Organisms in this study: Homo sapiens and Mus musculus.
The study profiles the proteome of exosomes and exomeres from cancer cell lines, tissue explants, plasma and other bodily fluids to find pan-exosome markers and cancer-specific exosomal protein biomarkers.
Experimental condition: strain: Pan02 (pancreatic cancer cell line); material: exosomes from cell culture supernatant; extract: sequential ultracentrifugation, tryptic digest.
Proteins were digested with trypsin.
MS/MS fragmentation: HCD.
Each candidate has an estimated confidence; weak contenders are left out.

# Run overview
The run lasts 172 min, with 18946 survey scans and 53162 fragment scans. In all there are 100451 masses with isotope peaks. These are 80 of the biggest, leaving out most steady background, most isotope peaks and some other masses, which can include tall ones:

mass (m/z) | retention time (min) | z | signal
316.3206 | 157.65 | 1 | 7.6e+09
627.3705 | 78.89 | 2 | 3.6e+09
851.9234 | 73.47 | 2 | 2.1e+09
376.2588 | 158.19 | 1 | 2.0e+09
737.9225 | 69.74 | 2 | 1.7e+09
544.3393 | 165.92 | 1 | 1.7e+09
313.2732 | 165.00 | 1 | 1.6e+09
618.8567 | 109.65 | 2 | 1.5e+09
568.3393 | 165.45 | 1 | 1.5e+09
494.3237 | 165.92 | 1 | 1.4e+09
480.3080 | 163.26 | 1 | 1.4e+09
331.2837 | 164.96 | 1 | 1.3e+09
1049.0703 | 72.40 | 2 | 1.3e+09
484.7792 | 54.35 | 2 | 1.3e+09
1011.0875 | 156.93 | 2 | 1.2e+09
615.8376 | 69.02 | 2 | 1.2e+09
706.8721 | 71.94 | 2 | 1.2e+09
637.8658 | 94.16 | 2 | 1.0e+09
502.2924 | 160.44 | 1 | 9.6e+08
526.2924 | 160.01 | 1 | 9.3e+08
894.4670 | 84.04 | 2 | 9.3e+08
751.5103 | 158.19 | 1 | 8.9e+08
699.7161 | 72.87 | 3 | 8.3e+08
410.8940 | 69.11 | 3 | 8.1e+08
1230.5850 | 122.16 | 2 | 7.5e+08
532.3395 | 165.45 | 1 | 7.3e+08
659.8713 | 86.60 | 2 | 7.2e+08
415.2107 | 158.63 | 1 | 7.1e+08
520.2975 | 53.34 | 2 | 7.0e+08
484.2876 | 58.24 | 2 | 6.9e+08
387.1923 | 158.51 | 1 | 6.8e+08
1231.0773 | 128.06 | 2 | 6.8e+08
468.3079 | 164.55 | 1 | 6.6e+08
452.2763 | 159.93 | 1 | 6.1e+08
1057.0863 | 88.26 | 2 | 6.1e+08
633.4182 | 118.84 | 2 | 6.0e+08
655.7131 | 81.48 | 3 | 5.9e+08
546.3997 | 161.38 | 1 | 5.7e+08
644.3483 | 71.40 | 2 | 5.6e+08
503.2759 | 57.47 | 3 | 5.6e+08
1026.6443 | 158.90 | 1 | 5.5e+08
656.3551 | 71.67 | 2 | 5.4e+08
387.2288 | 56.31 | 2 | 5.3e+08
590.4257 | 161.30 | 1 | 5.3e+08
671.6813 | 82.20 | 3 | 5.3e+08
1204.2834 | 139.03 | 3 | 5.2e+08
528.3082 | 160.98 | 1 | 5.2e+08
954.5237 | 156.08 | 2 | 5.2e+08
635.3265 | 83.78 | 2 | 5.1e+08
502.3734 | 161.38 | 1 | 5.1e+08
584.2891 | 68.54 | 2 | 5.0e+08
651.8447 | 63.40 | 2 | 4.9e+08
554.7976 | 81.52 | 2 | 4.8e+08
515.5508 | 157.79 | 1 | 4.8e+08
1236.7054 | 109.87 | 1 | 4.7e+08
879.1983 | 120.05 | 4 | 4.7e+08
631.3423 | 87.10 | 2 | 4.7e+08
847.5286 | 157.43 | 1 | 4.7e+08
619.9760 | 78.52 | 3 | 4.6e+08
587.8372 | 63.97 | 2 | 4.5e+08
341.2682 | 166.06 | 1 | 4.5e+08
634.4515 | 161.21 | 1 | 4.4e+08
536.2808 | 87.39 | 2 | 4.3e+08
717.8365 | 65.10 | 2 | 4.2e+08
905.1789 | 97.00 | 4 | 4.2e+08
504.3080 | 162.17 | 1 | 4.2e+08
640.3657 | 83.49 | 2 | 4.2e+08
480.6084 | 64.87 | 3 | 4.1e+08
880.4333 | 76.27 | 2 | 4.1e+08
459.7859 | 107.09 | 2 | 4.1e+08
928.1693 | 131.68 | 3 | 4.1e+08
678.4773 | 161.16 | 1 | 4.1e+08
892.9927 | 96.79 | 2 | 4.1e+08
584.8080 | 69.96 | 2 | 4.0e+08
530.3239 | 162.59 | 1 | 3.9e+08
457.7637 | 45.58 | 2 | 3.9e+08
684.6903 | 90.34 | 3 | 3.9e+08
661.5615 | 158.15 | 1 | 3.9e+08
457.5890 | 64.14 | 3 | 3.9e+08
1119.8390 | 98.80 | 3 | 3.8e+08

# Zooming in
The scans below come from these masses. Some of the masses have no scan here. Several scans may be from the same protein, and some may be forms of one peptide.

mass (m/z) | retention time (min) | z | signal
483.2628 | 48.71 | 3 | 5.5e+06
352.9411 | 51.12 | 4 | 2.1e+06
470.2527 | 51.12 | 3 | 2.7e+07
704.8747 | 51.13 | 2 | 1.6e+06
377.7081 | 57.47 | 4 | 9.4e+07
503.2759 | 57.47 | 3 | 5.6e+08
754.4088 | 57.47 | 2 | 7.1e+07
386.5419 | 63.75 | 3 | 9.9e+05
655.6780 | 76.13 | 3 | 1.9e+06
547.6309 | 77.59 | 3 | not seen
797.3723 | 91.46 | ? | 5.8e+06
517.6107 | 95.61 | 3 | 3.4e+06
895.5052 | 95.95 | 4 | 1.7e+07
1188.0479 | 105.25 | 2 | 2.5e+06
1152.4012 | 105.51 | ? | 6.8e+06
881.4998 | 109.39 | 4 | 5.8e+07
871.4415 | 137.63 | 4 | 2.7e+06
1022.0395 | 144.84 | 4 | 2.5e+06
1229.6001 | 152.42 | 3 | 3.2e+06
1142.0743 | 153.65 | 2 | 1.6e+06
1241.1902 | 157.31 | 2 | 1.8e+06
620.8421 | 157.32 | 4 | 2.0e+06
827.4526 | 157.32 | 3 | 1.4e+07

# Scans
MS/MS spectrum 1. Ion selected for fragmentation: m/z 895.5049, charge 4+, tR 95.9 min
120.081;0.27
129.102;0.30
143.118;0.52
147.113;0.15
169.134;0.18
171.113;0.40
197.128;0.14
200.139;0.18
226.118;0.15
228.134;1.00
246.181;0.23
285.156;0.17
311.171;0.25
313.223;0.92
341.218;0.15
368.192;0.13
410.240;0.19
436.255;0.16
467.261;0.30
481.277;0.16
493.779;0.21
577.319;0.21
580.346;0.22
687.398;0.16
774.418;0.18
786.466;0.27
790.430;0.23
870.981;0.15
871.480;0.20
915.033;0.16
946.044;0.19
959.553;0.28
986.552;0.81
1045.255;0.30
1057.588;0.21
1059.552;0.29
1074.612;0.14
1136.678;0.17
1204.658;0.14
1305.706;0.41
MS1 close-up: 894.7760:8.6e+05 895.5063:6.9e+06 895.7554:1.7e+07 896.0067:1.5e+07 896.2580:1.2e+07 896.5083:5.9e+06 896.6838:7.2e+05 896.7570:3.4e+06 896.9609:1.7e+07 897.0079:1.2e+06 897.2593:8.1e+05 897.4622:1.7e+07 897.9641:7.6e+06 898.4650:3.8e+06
Ions assigned:
147.113 y1
246.181 y2
577.319 y5
790.430 y7
986.552 y9
493.779 y9²⁺
1057.588 y10
1204.658 y11
1305.706 y12
171.113 b2
228.134 b3
341.218 b4
129.102 y1-H2O
871.480 y8-H2O
481.277 b6-H2O
580.346 b7-H2O
143.118 a2
200.139 a3
313.223 a4
169.134 int(VP-CO)
197.128 int(VP)
285.156 int(GGIG)
311.171 int(PVN)
410.240 int(PVNV)
120.081 imm F
Top hit: IGGIGTVPVGRVETGVLK[+57.0215]PGMVVTFAPVNVTTEVK
Estimated probability: 0.10
Also possible: IGGIGTVPVGRVE[+57.0215]TGVLKPGMVVTFAPVNVTTEVK, 0.05; IGGIGTVPVGRVETGVLKPGM[+57.0215]VVTFAPVNVTTEVK, 0.05
Protein: Elongation factor 1-alpha 1 (Eef1a1, P10126) (or a close relative), if the peptide is right

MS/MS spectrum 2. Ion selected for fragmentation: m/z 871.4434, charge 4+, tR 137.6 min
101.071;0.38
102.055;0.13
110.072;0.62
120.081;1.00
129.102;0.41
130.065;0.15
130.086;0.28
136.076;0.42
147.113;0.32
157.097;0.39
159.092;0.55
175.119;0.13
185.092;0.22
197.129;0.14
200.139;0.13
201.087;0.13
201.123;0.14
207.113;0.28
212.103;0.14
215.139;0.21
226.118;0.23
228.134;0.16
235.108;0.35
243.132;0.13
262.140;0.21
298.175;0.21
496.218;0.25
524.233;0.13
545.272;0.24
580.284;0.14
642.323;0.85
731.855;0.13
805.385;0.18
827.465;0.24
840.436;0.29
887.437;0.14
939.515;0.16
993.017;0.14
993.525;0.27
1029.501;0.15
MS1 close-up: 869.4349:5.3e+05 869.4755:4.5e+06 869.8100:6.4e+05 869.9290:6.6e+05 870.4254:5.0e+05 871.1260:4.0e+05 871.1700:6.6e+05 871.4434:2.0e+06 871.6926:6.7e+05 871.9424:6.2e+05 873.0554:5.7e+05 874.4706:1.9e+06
Ions assigned:
175.119 y1
580.284 y4
840.436 y6
228.134 b3
731.855 b14²⁺
887.437 b17²⁺
200.139 a3
101.071 imm Q
102.055 imm E
110.072 imm H
120.081 imm F
136.076 imm Y
159.092 imm W
Top hit: IGGRDAAHLVNQDDPN[+0.9840]VLEIWNLVFIQYNR at M+2
Estimated probability: 0.30
Also possible: none
Protein: Alanine--tRNA ligase, cytoplasmic (Aars1, Q8BGQ7), if the peptide is right

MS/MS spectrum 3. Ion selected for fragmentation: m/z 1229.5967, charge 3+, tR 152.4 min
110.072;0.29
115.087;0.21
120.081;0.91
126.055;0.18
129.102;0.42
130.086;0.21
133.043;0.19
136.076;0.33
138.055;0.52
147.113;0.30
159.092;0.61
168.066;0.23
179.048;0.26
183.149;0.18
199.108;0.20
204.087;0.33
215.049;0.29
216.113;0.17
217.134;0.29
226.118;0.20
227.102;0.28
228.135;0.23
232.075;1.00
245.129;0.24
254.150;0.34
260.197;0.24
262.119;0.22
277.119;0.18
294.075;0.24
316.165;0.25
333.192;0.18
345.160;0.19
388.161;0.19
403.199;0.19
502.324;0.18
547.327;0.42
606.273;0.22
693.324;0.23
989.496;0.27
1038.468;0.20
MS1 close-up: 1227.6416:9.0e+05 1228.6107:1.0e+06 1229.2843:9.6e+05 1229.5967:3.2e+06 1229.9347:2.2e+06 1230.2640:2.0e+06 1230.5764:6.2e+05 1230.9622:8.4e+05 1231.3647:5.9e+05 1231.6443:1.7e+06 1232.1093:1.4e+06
Ions assigned:
147.113 y1
260.197 y2
502.324 y4
232.075 b2
345.160 b3
606.273 b5
129.102 y1-H2O
130.086 y1-NH3
316.165 int(PFA)
403.199 int(SPFA)
693.324 int(PFAYVD)
110.072 imm H
120.081 imm F
133.043 imm C(cam)
136.076 imm Y
Top hit: AC[+57.0215]LNFEFFSPFAYVDPLHC[+57.0215]NMAYLYLELLK at M+1
Estimated probability: 0.55
Also possible: none
Protein: Insulin-degrading enzyme (Ide, Q9JHR7), if the peptide is right

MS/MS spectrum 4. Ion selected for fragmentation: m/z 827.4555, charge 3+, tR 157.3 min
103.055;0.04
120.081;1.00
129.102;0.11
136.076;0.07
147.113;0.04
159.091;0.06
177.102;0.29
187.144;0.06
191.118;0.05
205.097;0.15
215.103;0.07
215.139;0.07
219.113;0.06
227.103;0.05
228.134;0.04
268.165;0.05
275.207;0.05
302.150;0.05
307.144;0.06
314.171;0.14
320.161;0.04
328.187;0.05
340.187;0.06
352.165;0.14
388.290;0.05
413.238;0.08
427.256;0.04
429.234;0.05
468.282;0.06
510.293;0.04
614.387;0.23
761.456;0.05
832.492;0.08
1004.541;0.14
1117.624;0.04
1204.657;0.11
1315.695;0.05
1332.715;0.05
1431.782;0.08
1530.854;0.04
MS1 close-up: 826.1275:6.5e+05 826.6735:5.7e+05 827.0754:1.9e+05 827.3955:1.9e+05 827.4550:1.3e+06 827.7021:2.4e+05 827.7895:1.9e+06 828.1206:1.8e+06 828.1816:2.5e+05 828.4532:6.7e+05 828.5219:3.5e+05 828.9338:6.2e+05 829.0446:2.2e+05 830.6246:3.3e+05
Ions assigned:
147.113 y1
275.207 y2
388.290 y3
614.387 y5
761.456 y6
832.492 y7
1004.541 y9
1117.624 y10
1204.657 y11
1332.715 y12
1431.782 y13
1530.854 y14
205.097 b2
352.165 b3
129.102 y1-H2O
1315.695 y12-NH3
177.102 a2
187.144 int(TL-CO)
191.118 int(FA-CO)
215.103 int(VD)
215.139 int(TL)
219.113 int(FA)
227.103 int(PE)
228.134 int(VQ)
302.150 int(FAT-H2O)
314.171 int(VDV)
320.161 int(FAT)
328.187 int(LVD)
340.187 int(PEL)
413.238 int(VDVV)
427.256 int(LVDV)
429.234 int(TLVD)
468.282 int(PELK)
120.081 imm F
Top hit: GFFATLVDVVVQSLGDAFPELKK
Estimated probability: 0.99
Also possible: none
Protein: Alanine--tRNA ligase, cytoplasmic (Aars1, Q8BGQ7)

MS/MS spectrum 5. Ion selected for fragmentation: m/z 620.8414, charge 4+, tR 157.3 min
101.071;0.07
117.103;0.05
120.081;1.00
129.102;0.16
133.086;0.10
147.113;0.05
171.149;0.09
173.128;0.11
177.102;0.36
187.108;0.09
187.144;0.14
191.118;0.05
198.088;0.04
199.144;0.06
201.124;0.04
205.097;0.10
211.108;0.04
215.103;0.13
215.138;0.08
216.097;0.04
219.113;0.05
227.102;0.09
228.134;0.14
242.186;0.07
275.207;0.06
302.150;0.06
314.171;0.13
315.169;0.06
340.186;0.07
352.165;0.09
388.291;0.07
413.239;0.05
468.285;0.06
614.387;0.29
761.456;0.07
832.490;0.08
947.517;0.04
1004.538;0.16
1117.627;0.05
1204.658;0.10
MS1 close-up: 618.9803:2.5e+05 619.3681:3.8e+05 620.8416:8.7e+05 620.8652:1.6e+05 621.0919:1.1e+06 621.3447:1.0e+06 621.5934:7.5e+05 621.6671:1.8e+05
The same neutral mass as scan 4, in a different charge state and at about the same time. Shared peaks include scan 4's y2, y3, y5, y6, y7, y9, y10 and y11.
Ions assigned:
147.113 y1
275.207 y2
388.291 y3
614.387 y5
761.456 y6
832.490 y7
947.517 y8
1004.538 y9
1117.627 y10
1204.658 y11
205.097 b2
352.165 b3
129.102 y1-H2O
177.102 a2
171.149 int(VV-CO)
173.128 int(SL-CO)
187.108 int(VD-CO)
187.144 int(TL-CO)
191.118 int(FA-CO)
198.088 int(QS-H2O)
199.144 int(VV)
201.124 int(SL)
215.103 int(VD)
215.138 int(TL)
216.097 int(QS)
219.113 int(FA)
227.102 int(PE)
228.134 int(VQ)
242.186 int(LK)
314.171 int(VDV)
340.186 int(PEL)
413.239 int(VDVV)
468.285 int(PELK)
101.071 imm Q
120.081 imm F
Top hit: GFFATLVDVVVQSLGDAFPELKK
Estimated probability: 0.99
Also possible: none
Protein: Alanine--tRNA ligase, cytoplasmic (Aars1, Q8BGQ7)

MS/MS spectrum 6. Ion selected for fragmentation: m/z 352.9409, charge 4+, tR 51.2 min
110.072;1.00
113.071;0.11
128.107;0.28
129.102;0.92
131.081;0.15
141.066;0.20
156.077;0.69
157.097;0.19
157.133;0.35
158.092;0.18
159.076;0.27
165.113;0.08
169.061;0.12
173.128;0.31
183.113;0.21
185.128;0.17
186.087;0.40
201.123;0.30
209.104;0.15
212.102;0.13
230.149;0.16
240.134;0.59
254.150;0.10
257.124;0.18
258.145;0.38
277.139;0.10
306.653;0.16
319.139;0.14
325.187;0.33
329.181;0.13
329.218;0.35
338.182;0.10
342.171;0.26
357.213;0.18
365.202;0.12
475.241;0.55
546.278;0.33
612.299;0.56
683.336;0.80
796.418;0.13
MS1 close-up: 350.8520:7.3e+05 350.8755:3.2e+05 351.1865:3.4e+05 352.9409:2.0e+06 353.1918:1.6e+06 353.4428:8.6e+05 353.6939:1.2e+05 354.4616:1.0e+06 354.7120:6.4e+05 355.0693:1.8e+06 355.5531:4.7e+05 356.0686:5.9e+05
Ions assigned:
156.077 y1
319.139 y2
475.241 y3
612.299 y4
306.653 y4²⁺
683.336 y5
342.171 y5²⁺
796.418 y6
201.123 b2
258.145 b3
357.213 b4
183.113 b2-H2O
240.134 b3-H2O
173.128 a2
230.149 a3
329.218 a4
129.102 int(GV-CO)
131.081 int(TG-CO)
141.066 int(TG-H2O)
157.097 int(GV)
157.133 int(AL-CO)
158.092 int(AN-CO)
159.076 int(TG)
185.128 int(AL)
186.087 int(AN)
209.104 int(AH)
257.124 int(ANA)
329.181 int(TGVA)
365.202 int(AHR)
110.072 imm H
Top hit: VTGVANALAHRYH
Estimated probability: 0.99
Also possible: none
Protein: Hemoglobin fetal subunit beta (P02081, Bos taurus) (or a close relative), a common contaminant

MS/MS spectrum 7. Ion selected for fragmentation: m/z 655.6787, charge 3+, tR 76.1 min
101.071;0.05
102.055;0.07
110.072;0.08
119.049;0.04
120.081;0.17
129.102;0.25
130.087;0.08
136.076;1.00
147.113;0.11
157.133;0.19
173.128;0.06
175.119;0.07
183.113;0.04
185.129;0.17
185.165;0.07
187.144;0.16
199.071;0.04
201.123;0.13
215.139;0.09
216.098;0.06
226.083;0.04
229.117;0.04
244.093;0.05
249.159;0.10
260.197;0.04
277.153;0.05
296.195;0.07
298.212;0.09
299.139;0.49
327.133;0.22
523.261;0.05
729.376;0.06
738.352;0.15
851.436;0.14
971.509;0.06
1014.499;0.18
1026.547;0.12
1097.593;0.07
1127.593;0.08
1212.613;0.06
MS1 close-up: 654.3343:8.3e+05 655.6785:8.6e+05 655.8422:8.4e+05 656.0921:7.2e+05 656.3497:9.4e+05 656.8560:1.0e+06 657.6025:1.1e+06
Ions assigned:
147.113 y1
260.197 y2
1026.547 y8
1097.593 y9
1212.613 y10
327.133 b2
129.102 y1-H2O
130.087 y1-NH3
299.139 a2
173.128 int(VT-CO)
183.113 int(VT-H2O)
187.144 int(TI-CO)
201.123 int(VT)
215.139 int(TI)
229.117 int(ID)
110.072 imm H
120.081 imm F
136.076 imm Y
Top hit: YYVTIIDAPGH[+57.0215]RDFIK
Estimated probability: 0.25
Also possible: YYVTIIDAPGHRD[+57.0215]FIK, 0.10
Protein: Elongation factor 1-alpha 1 (Eef1a1, P10126) (or a close relative), if the peptide is right

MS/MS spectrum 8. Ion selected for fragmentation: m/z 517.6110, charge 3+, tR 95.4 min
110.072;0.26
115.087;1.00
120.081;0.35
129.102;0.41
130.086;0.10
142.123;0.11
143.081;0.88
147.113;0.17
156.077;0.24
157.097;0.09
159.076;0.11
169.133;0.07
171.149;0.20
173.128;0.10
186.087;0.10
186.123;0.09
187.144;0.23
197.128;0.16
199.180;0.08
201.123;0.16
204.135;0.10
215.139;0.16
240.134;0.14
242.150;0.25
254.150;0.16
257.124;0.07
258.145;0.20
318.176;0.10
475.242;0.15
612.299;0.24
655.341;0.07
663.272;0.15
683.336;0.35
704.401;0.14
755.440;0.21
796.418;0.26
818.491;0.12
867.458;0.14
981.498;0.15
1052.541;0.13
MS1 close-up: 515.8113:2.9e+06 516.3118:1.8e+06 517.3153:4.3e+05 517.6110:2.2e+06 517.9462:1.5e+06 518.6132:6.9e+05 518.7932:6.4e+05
Compared with scan 6, this peptide measures about 142.08 Da heavier. Shared peaks include that scan's y1, y3, y4, y5 and y6.
Ions assigned:
156.077 y1
475.242 y3
612.299 y4
683.336 y5
796.418 y6
867.458 y7
981.498 y8
1052.541 y9
655.341 y12²⁺
143.081 b1
242.150 b2
115.087 a1
129.102 int(GV-CO)
157.097 int(GV)
159.076 int(TG)
173.128 int(VT-CO)
186.087 int(AN)
201.123 int(VT)
240.134 int(VTG-H2O)
257.124 int(ANA)
258.145 int(VTG)
110.072 imm H
Top hit: [+43.0058]-VVTGVANALAHRYH
Estimated probability: 0.85
Also possible: none
Protein: Hemoglobin fetal subunit beta (P02081, Bos taurus) (or a close relative), a common contaminant

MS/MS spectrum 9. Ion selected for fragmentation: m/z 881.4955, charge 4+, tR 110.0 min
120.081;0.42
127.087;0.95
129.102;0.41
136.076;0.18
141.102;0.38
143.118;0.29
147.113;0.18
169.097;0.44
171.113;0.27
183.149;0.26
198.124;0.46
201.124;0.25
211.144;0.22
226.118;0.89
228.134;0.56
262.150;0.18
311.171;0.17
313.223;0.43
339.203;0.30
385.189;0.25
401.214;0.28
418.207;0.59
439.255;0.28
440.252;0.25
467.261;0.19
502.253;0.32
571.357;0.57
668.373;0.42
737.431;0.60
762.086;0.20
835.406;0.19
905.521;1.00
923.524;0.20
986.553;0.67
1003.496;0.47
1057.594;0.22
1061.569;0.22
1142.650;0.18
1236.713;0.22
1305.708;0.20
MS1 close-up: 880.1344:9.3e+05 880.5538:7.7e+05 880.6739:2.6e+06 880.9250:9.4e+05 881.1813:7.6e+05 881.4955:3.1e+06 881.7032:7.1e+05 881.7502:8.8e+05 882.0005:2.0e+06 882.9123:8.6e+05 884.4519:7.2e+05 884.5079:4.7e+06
Ions assigned:
147.113 y1
986.553 y9
1057.594 y10
1305.708 y12
171.113 b2
228.134 b3
129.102 y1-H2O
143.118 a2
120.081 imm F
Top hit: IGGIGTVPVGRVETGVLKPGMVVTFAPVNVTTEVK at M+1
Estimated probability: 0.15
Also possible: IGGIGTVPVGR[+0.9840]VETGVLKPGMVVTFAPVNVTTEVK, 0.15
Protein: Elongation factor 1-alpha 1 (Eef1a1, P10126) (or a close relative), if the peptide is right

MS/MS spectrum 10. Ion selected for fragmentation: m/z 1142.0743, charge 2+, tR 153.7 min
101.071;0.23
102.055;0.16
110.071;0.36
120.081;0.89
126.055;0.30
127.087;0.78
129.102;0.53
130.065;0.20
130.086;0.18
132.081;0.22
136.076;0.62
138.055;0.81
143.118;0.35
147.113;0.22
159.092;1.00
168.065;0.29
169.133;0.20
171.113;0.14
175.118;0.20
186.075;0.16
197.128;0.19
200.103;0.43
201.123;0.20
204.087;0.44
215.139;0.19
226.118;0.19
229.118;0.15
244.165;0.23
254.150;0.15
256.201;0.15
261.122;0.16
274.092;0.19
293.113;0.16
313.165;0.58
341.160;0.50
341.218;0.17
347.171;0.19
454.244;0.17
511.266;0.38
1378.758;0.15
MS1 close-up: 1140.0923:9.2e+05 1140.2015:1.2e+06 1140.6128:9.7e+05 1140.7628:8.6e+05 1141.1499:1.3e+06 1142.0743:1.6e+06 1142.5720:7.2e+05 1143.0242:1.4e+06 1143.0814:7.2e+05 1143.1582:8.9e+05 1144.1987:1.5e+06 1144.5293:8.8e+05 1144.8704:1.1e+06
Ions assigned: none made
Top hit: no confident match

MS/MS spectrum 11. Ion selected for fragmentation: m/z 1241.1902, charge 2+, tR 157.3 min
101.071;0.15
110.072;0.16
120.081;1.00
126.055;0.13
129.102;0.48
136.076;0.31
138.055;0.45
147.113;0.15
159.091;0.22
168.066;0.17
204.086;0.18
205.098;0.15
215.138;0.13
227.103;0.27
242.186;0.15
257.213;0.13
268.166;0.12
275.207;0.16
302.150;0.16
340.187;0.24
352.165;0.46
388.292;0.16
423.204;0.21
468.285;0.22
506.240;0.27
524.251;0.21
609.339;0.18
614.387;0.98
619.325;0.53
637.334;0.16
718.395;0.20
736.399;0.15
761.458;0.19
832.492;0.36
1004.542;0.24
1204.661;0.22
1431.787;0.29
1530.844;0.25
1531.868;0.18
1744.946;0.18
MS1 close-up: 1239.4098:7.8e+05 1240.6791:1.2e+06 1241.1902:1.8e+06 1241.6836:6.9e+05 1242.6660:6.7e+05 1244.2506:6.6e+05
Ions assigned:
147.113 y1
275.207 y2
388.292 y3
614.387 y5
761.458 y6
832.492 y7
1004.542 y9
1204.661 y11
1431.787 y13
1530.844 y14
1744.946 y16
205.098 b2
352.165 b3
423.204 b4
524.251 b5
637.334 b6
736.399 b7
129.102 y1-H2O
506.240 b5-H2O
619.325 b6-H2O
718.395 b7-H2O
609.339 a6
215.138 int(TL)
227.103 int(PE)
242.186 int(LK)
340.187 int(PEL)
468.285 int(PELK)
101.071 imm Q
120.081 imm F
Top hit: GFFATLVDVVVQSLGDAFPELKK at M+1
Estimated probability: 0.90
Also possible: none
Protein: Alanine--tRNA ligase, cytoplasmic (Aars1, Q8BGQ7)

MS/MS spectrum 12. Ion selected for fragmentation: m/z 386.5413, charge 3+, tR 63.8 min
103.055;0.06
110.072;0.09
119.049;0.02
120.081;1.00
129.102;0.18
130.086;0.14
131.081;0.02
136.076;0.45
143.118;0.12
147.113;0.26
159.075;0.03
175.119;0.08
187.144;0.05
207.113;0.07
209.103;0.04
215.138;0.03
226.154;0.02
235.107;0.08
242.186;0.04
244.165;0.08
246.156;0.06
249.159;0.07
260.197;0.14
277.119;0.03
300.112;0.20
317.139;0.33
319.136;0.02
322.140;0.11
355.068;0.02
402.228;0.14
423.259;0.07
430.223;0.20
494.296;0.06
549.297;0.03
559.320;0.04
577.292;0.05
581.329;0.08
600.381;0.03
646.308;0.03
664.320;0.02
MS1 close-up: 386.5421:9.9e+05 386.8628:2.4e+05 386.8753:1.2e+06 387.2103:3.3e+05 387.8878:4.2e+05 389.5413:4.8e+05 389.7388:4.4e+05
Ions assigned:
147.113 y1
260.197 y2
423.259 y3
494.296 y4
581.329 y5
317.139 b2
159.075 b2²⁺
430.223 b3
577.292 b4
664.320 b5
129.102 y1-H2O
130.086 y1-NH3
242.186 y2-H2O
300.112 b2-NH3
646.308 b5-H2O
402.228 a3
549.297 a4
207.113 int(FS-CO)
235.107 int(FS)
322.140 int(SAY)
120.081 imm F
136.076 imm Y
Top hit: C[+57.0215]RIFSAYIK
Estimated probability: 0.99
Also possible: none
Protein: Actin-related protein 2/3 complex subunit 1B (Arpc1b, Q9WV32)

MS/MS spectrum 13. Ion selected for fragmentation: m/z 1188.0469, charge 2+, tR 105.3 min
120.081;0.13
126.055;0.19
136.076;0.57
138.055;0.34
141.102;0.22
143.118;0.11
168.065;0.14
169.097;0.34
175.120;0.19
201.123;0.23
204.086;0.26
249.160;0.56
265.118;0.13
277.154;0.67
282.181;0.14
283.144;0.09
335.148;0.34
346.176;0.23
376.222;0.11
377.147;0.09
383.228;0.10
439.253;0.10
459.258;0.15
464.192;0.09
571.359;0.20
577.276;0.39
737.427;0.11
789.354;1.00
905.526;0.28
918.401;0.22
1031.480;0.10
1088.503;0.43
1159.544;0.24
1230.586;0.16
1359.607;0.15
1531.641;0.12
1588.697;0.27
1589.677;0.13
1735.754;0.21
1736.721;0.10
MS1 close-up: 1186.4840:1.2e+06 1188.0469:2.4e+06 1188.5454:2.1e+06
Ions assigned:
175.120 y1
335.148 y2
464.192 y3
577.276 y4
789.354 y6
918.401 y7
1031.480 y8
1088.503 y9
1159.544 y10
1230.586 y11
1359.607 y12
1588.697 y15
1735.754 y16
277.154 b2
376.222 b3
459.258 b4-H2O
249.160 a2
201.123 int(VT)
265.118 int(TY)
377.147 int(FGGD)
120.081 imm F
136.076 imm Y
Top hit: LYVTYFGGDEAAGLEPDLEC[+57.0215]R
Estimated probability: 0.99
Also possible: none
Protein: Alanine--tRNA ligase, cytoplasmic (Aars1, Q8BGQ7)

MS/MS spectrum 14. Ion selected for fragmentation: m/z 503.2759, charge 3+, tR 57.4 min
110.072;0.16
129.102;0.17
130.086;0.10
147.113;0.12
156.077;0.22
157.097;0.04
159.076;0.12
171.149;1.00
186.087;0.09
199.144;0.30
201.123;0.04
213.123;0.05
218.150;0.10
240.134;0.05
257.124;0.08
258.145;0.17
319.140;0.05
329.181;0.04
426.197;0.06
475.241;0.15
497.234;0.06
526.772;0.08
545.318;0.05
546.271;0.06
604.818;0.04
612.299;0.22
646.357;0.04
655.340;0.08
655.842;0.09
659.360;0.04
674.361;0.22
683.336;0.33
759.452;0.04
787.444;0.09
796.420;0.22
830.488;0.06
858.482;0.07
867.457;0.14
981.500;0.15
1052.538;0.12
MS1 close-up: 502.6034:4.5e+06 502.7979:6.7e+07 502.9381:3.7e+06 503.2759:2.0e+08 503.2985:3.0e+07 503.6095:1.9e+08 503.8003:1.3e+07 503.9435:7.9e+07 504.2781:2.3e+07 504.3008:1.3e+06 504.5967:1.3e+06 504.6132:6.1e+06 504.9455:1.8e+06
Relative to scan 8, this peptide measures about 43.01 Da lighter. Shared peaks include scan 8's y3, y4, y5, y6, y7, y8, y9 and y12²⁺. Moved by the same mass: that scan's b2 to 199.144.
Ions assigned:
156.077 y1
319.140 y2
475.241 y3
612.299 y4
683.336 y5
796.420 y6
867.457 y7
981.500 y8
1052.538 y9
526.772 y9²⁺
604.818 y11²⁺
655.340 y12²⁺
199.144 b2
171.149 a2
129.102 int(GV-CO)
157.097 int(GV)
159.076 int(TG)
186.087 int(AN)
201.123 int(VT)
240.134 int(VTG-H2O)
257.124 int(ANA)
258.145 int(VTG)
329.181 int(TGVA)
110.072 imm H
655.842 y12²⁺ 13C
Top hit: VVTGVANALAHRYH
Estimated probability: 0.99
Also possible: none
Protein: Hemoglobin fetal subunit beta (P02081, Bos taurus) (or a close relative), a common contaminant

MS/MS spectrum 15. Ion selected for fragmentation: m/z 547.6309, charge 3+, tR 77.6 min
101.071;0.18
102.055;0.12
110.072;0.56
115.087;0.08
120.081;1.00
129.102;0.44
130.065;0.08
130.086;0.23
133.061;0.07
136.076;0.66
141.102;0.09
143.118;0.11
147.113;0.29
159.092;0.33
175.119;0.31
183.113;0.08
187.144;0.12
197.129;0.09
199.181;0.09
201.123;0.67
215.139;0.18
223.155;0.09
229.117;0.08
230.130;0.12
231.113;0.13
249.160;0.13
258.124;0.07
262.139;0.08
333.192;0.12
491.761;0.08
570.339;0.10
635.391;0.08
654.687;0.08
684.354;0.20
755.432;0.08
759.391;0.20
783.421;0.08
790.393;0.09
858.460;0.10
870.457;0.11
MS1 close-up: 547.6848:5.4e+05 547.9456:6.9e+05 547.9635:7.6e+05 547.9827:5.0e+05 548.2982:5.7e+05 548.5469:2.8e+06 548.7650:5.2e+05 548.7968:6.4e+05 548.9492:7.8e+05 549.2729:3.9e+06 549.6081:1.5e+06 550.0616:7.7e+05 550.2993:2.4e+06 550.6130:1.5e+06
Ions assigned:
175.119 y1
759.391 y6
858.460 y7
229.117 b3²⁺
684.354 b6
783.421 b7
755.432 a7
110.072 imm H
136.076 imm Y
159.092 imm W
Top hit: RHYGLGVVGNWLNR
Estimated probability: 0.90
Also possible: none
Protein: Inactive rhomboid protein 2 (Rhbdf2, Q80WQ6)

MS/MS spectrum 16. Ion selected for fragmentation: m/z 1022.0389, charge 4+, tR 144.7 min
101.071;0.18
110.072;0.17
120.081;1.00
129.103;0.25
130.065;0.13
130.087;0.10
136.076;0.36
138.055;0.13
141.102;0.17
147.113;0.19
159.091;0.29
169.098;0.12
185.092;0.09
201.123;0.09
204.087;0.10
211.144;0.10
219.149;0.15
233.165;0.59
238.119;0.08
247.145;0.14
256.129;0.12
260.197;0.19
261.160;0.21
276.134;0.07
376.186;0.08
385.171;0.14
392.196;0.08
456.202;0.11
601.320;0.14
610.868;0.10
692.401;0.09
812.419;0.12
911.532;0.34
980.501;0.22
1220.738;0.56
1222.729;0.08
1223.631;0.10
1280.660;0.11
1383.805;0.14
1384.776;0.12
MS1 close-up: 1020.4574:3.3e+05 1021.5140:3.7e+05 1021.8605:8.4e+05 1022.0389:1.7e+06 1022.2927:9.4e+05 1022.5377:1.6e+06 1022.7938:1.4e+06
Ions assigned:
147.113 y1
260.197 y2
911.532 y8
1220.738 y11
610.868 y11²⁺
1383.805 y12
692.401 y12²⁺
261.160 b2
376.186 b3
129.103 y1-H2O
130.087 y1-NH3
233.165 a2
185.092 int(SP)
201.123 int(SL)
211.144 int(PL)
101.071 imm Q
120.081 imm F
136.076 imm Y
159.091 imm W
Top hit: FLDNSLDTVLNRPPGFLQVC[+57.0215]DWLYPLVPDRSPVLK at M+1
Estimated probability: 0.45
Also possible: FLDNSLDTVLN[+0.9840]RPPGFLQVC[+57.0215]DWLYPLVPDRSPVLK, 0.05; FLDN[+0.9840]SLDTVLNRPPGFLQVC[+57.0215]DWLYPLVPDRSPVLK, 0.05
Protein: Spartin (Spart, Q8R1X6), if the peptide is right

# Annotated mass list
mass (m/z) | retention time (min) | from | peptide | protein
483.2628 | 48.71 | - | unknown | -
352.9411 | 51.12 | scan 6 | VTGVANALAHRYH | Hemoglobin fetal subunit beta (P02081) of Bos taurus (or a close relative), a contaminant
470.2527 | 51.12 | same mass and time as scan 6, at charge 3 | VTGVANALAHRYH | Hemoglobin fetal subunit beta (P02081) of Bos taurus (or a close relative), a contaminant
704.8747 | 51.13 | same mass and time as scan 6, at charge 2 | VTGVANALAHRYH | Hemoglobin fetal subunit beta (P02081) of Bos taurus (or a close relative), a contaminant
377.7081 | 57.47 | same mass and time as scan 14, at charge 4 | VVTGVANALAHRYH | Hemoglobin fetal subunit beta (P02081) of Bos taurus (or a close relative), a contaminant
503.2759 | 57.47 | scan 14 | VVTGVANALAHRYH | Hemoglobin fetal subunit beta (P02081) of Bos taurus (or a close relative), a contaminant
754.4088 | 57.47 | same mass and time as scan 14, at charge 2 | VVTGVANALAHRYH | Hemoglobin fetal subunit beta (P02081) of Bos taurus (or a close relative), a contaminant
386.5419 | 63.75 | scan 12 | C[+57.0215]RIFSAYIK | Arpc1b
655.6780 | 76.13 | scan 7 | YYVTIIDAPGH[+57.0215]RDFIK (only a guess) | Eef1a1 (or a close relative), if the peptide is right
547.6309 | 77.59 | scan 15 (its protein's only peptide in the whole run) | RHYGLGVVGNWLNR | Rhbdf2 (rests on one peptide)
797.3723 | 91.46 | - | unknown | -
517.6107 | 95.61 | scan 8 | [+43.0058]-VVTGVANALAHRYH | Hemoglobin fetal subunit beta (P02081) of Bos taurus (or a close relative), a contaminant
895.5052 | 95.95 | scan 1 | IGGIGTVPVGRVETGVLK[+57.0215]PGMVVTFAPVNVTTEVK (only a guess) | Eef1a1 (or a close relative), if the peptide is right
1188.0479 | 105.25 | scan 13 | LYVTYFGGDEAAGLEPDLEC[+57.0215]R | Aars1
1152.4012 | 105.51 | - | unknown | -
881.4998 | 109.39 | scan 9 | IGGIGTVPVGRVETGVLKPGMVVTFAPVNVTTEVK at M+1 (only a guess) | Eef1a1 (or a close relative), if the peptide is right
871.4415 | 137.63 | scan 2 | IGGRDAAHLVNQDDPN[+0.9840]VLEIWNLVFIQYNR at M+2 (only a guess) | Aars1, if the peptide is right
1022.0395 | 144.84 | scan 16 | FLDNSLDTVLNRPPGFLQVC[+57.0215]DWLYPLVPDRSPVLK at M+1 (only a guess) | Spart, if the peptide is right
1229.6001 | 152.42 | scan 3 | AC[+57.0215]LNFEFFSPFAYVDPLHC[+57.0215]NMAYLYLELLK at M+1 (uncertain) | Ide, if the peptide is right
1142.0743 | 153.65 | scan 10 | unknown | -
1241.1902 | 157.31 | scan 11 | GFFATLVDVVVQSLGDAFPELKK at M+1 | Aars1
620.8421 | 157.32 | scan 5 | GFFATLVDVVVQSLGDAFPELKK | Aars1
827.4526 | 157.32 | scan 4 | GFFATLVDVVVQSLGDAFPELKK | Aars1

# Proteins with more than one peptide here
- Scans 4, 5, 11 and 13: 2 peptides of Alanine--tRNA ligase, cytoplasmic (Aars1, Q8BGQ7). These scans cover residues 133-153 and 344-366 of its 968 residues. Scan 2 may belong here too.
- Scans 6, 8 and 14: 2 peptides of Hemoglobin fetal subunit beta (P02081, Bos taurus), a common contaminant. These scans cover residues 132-145 of its 145 residues.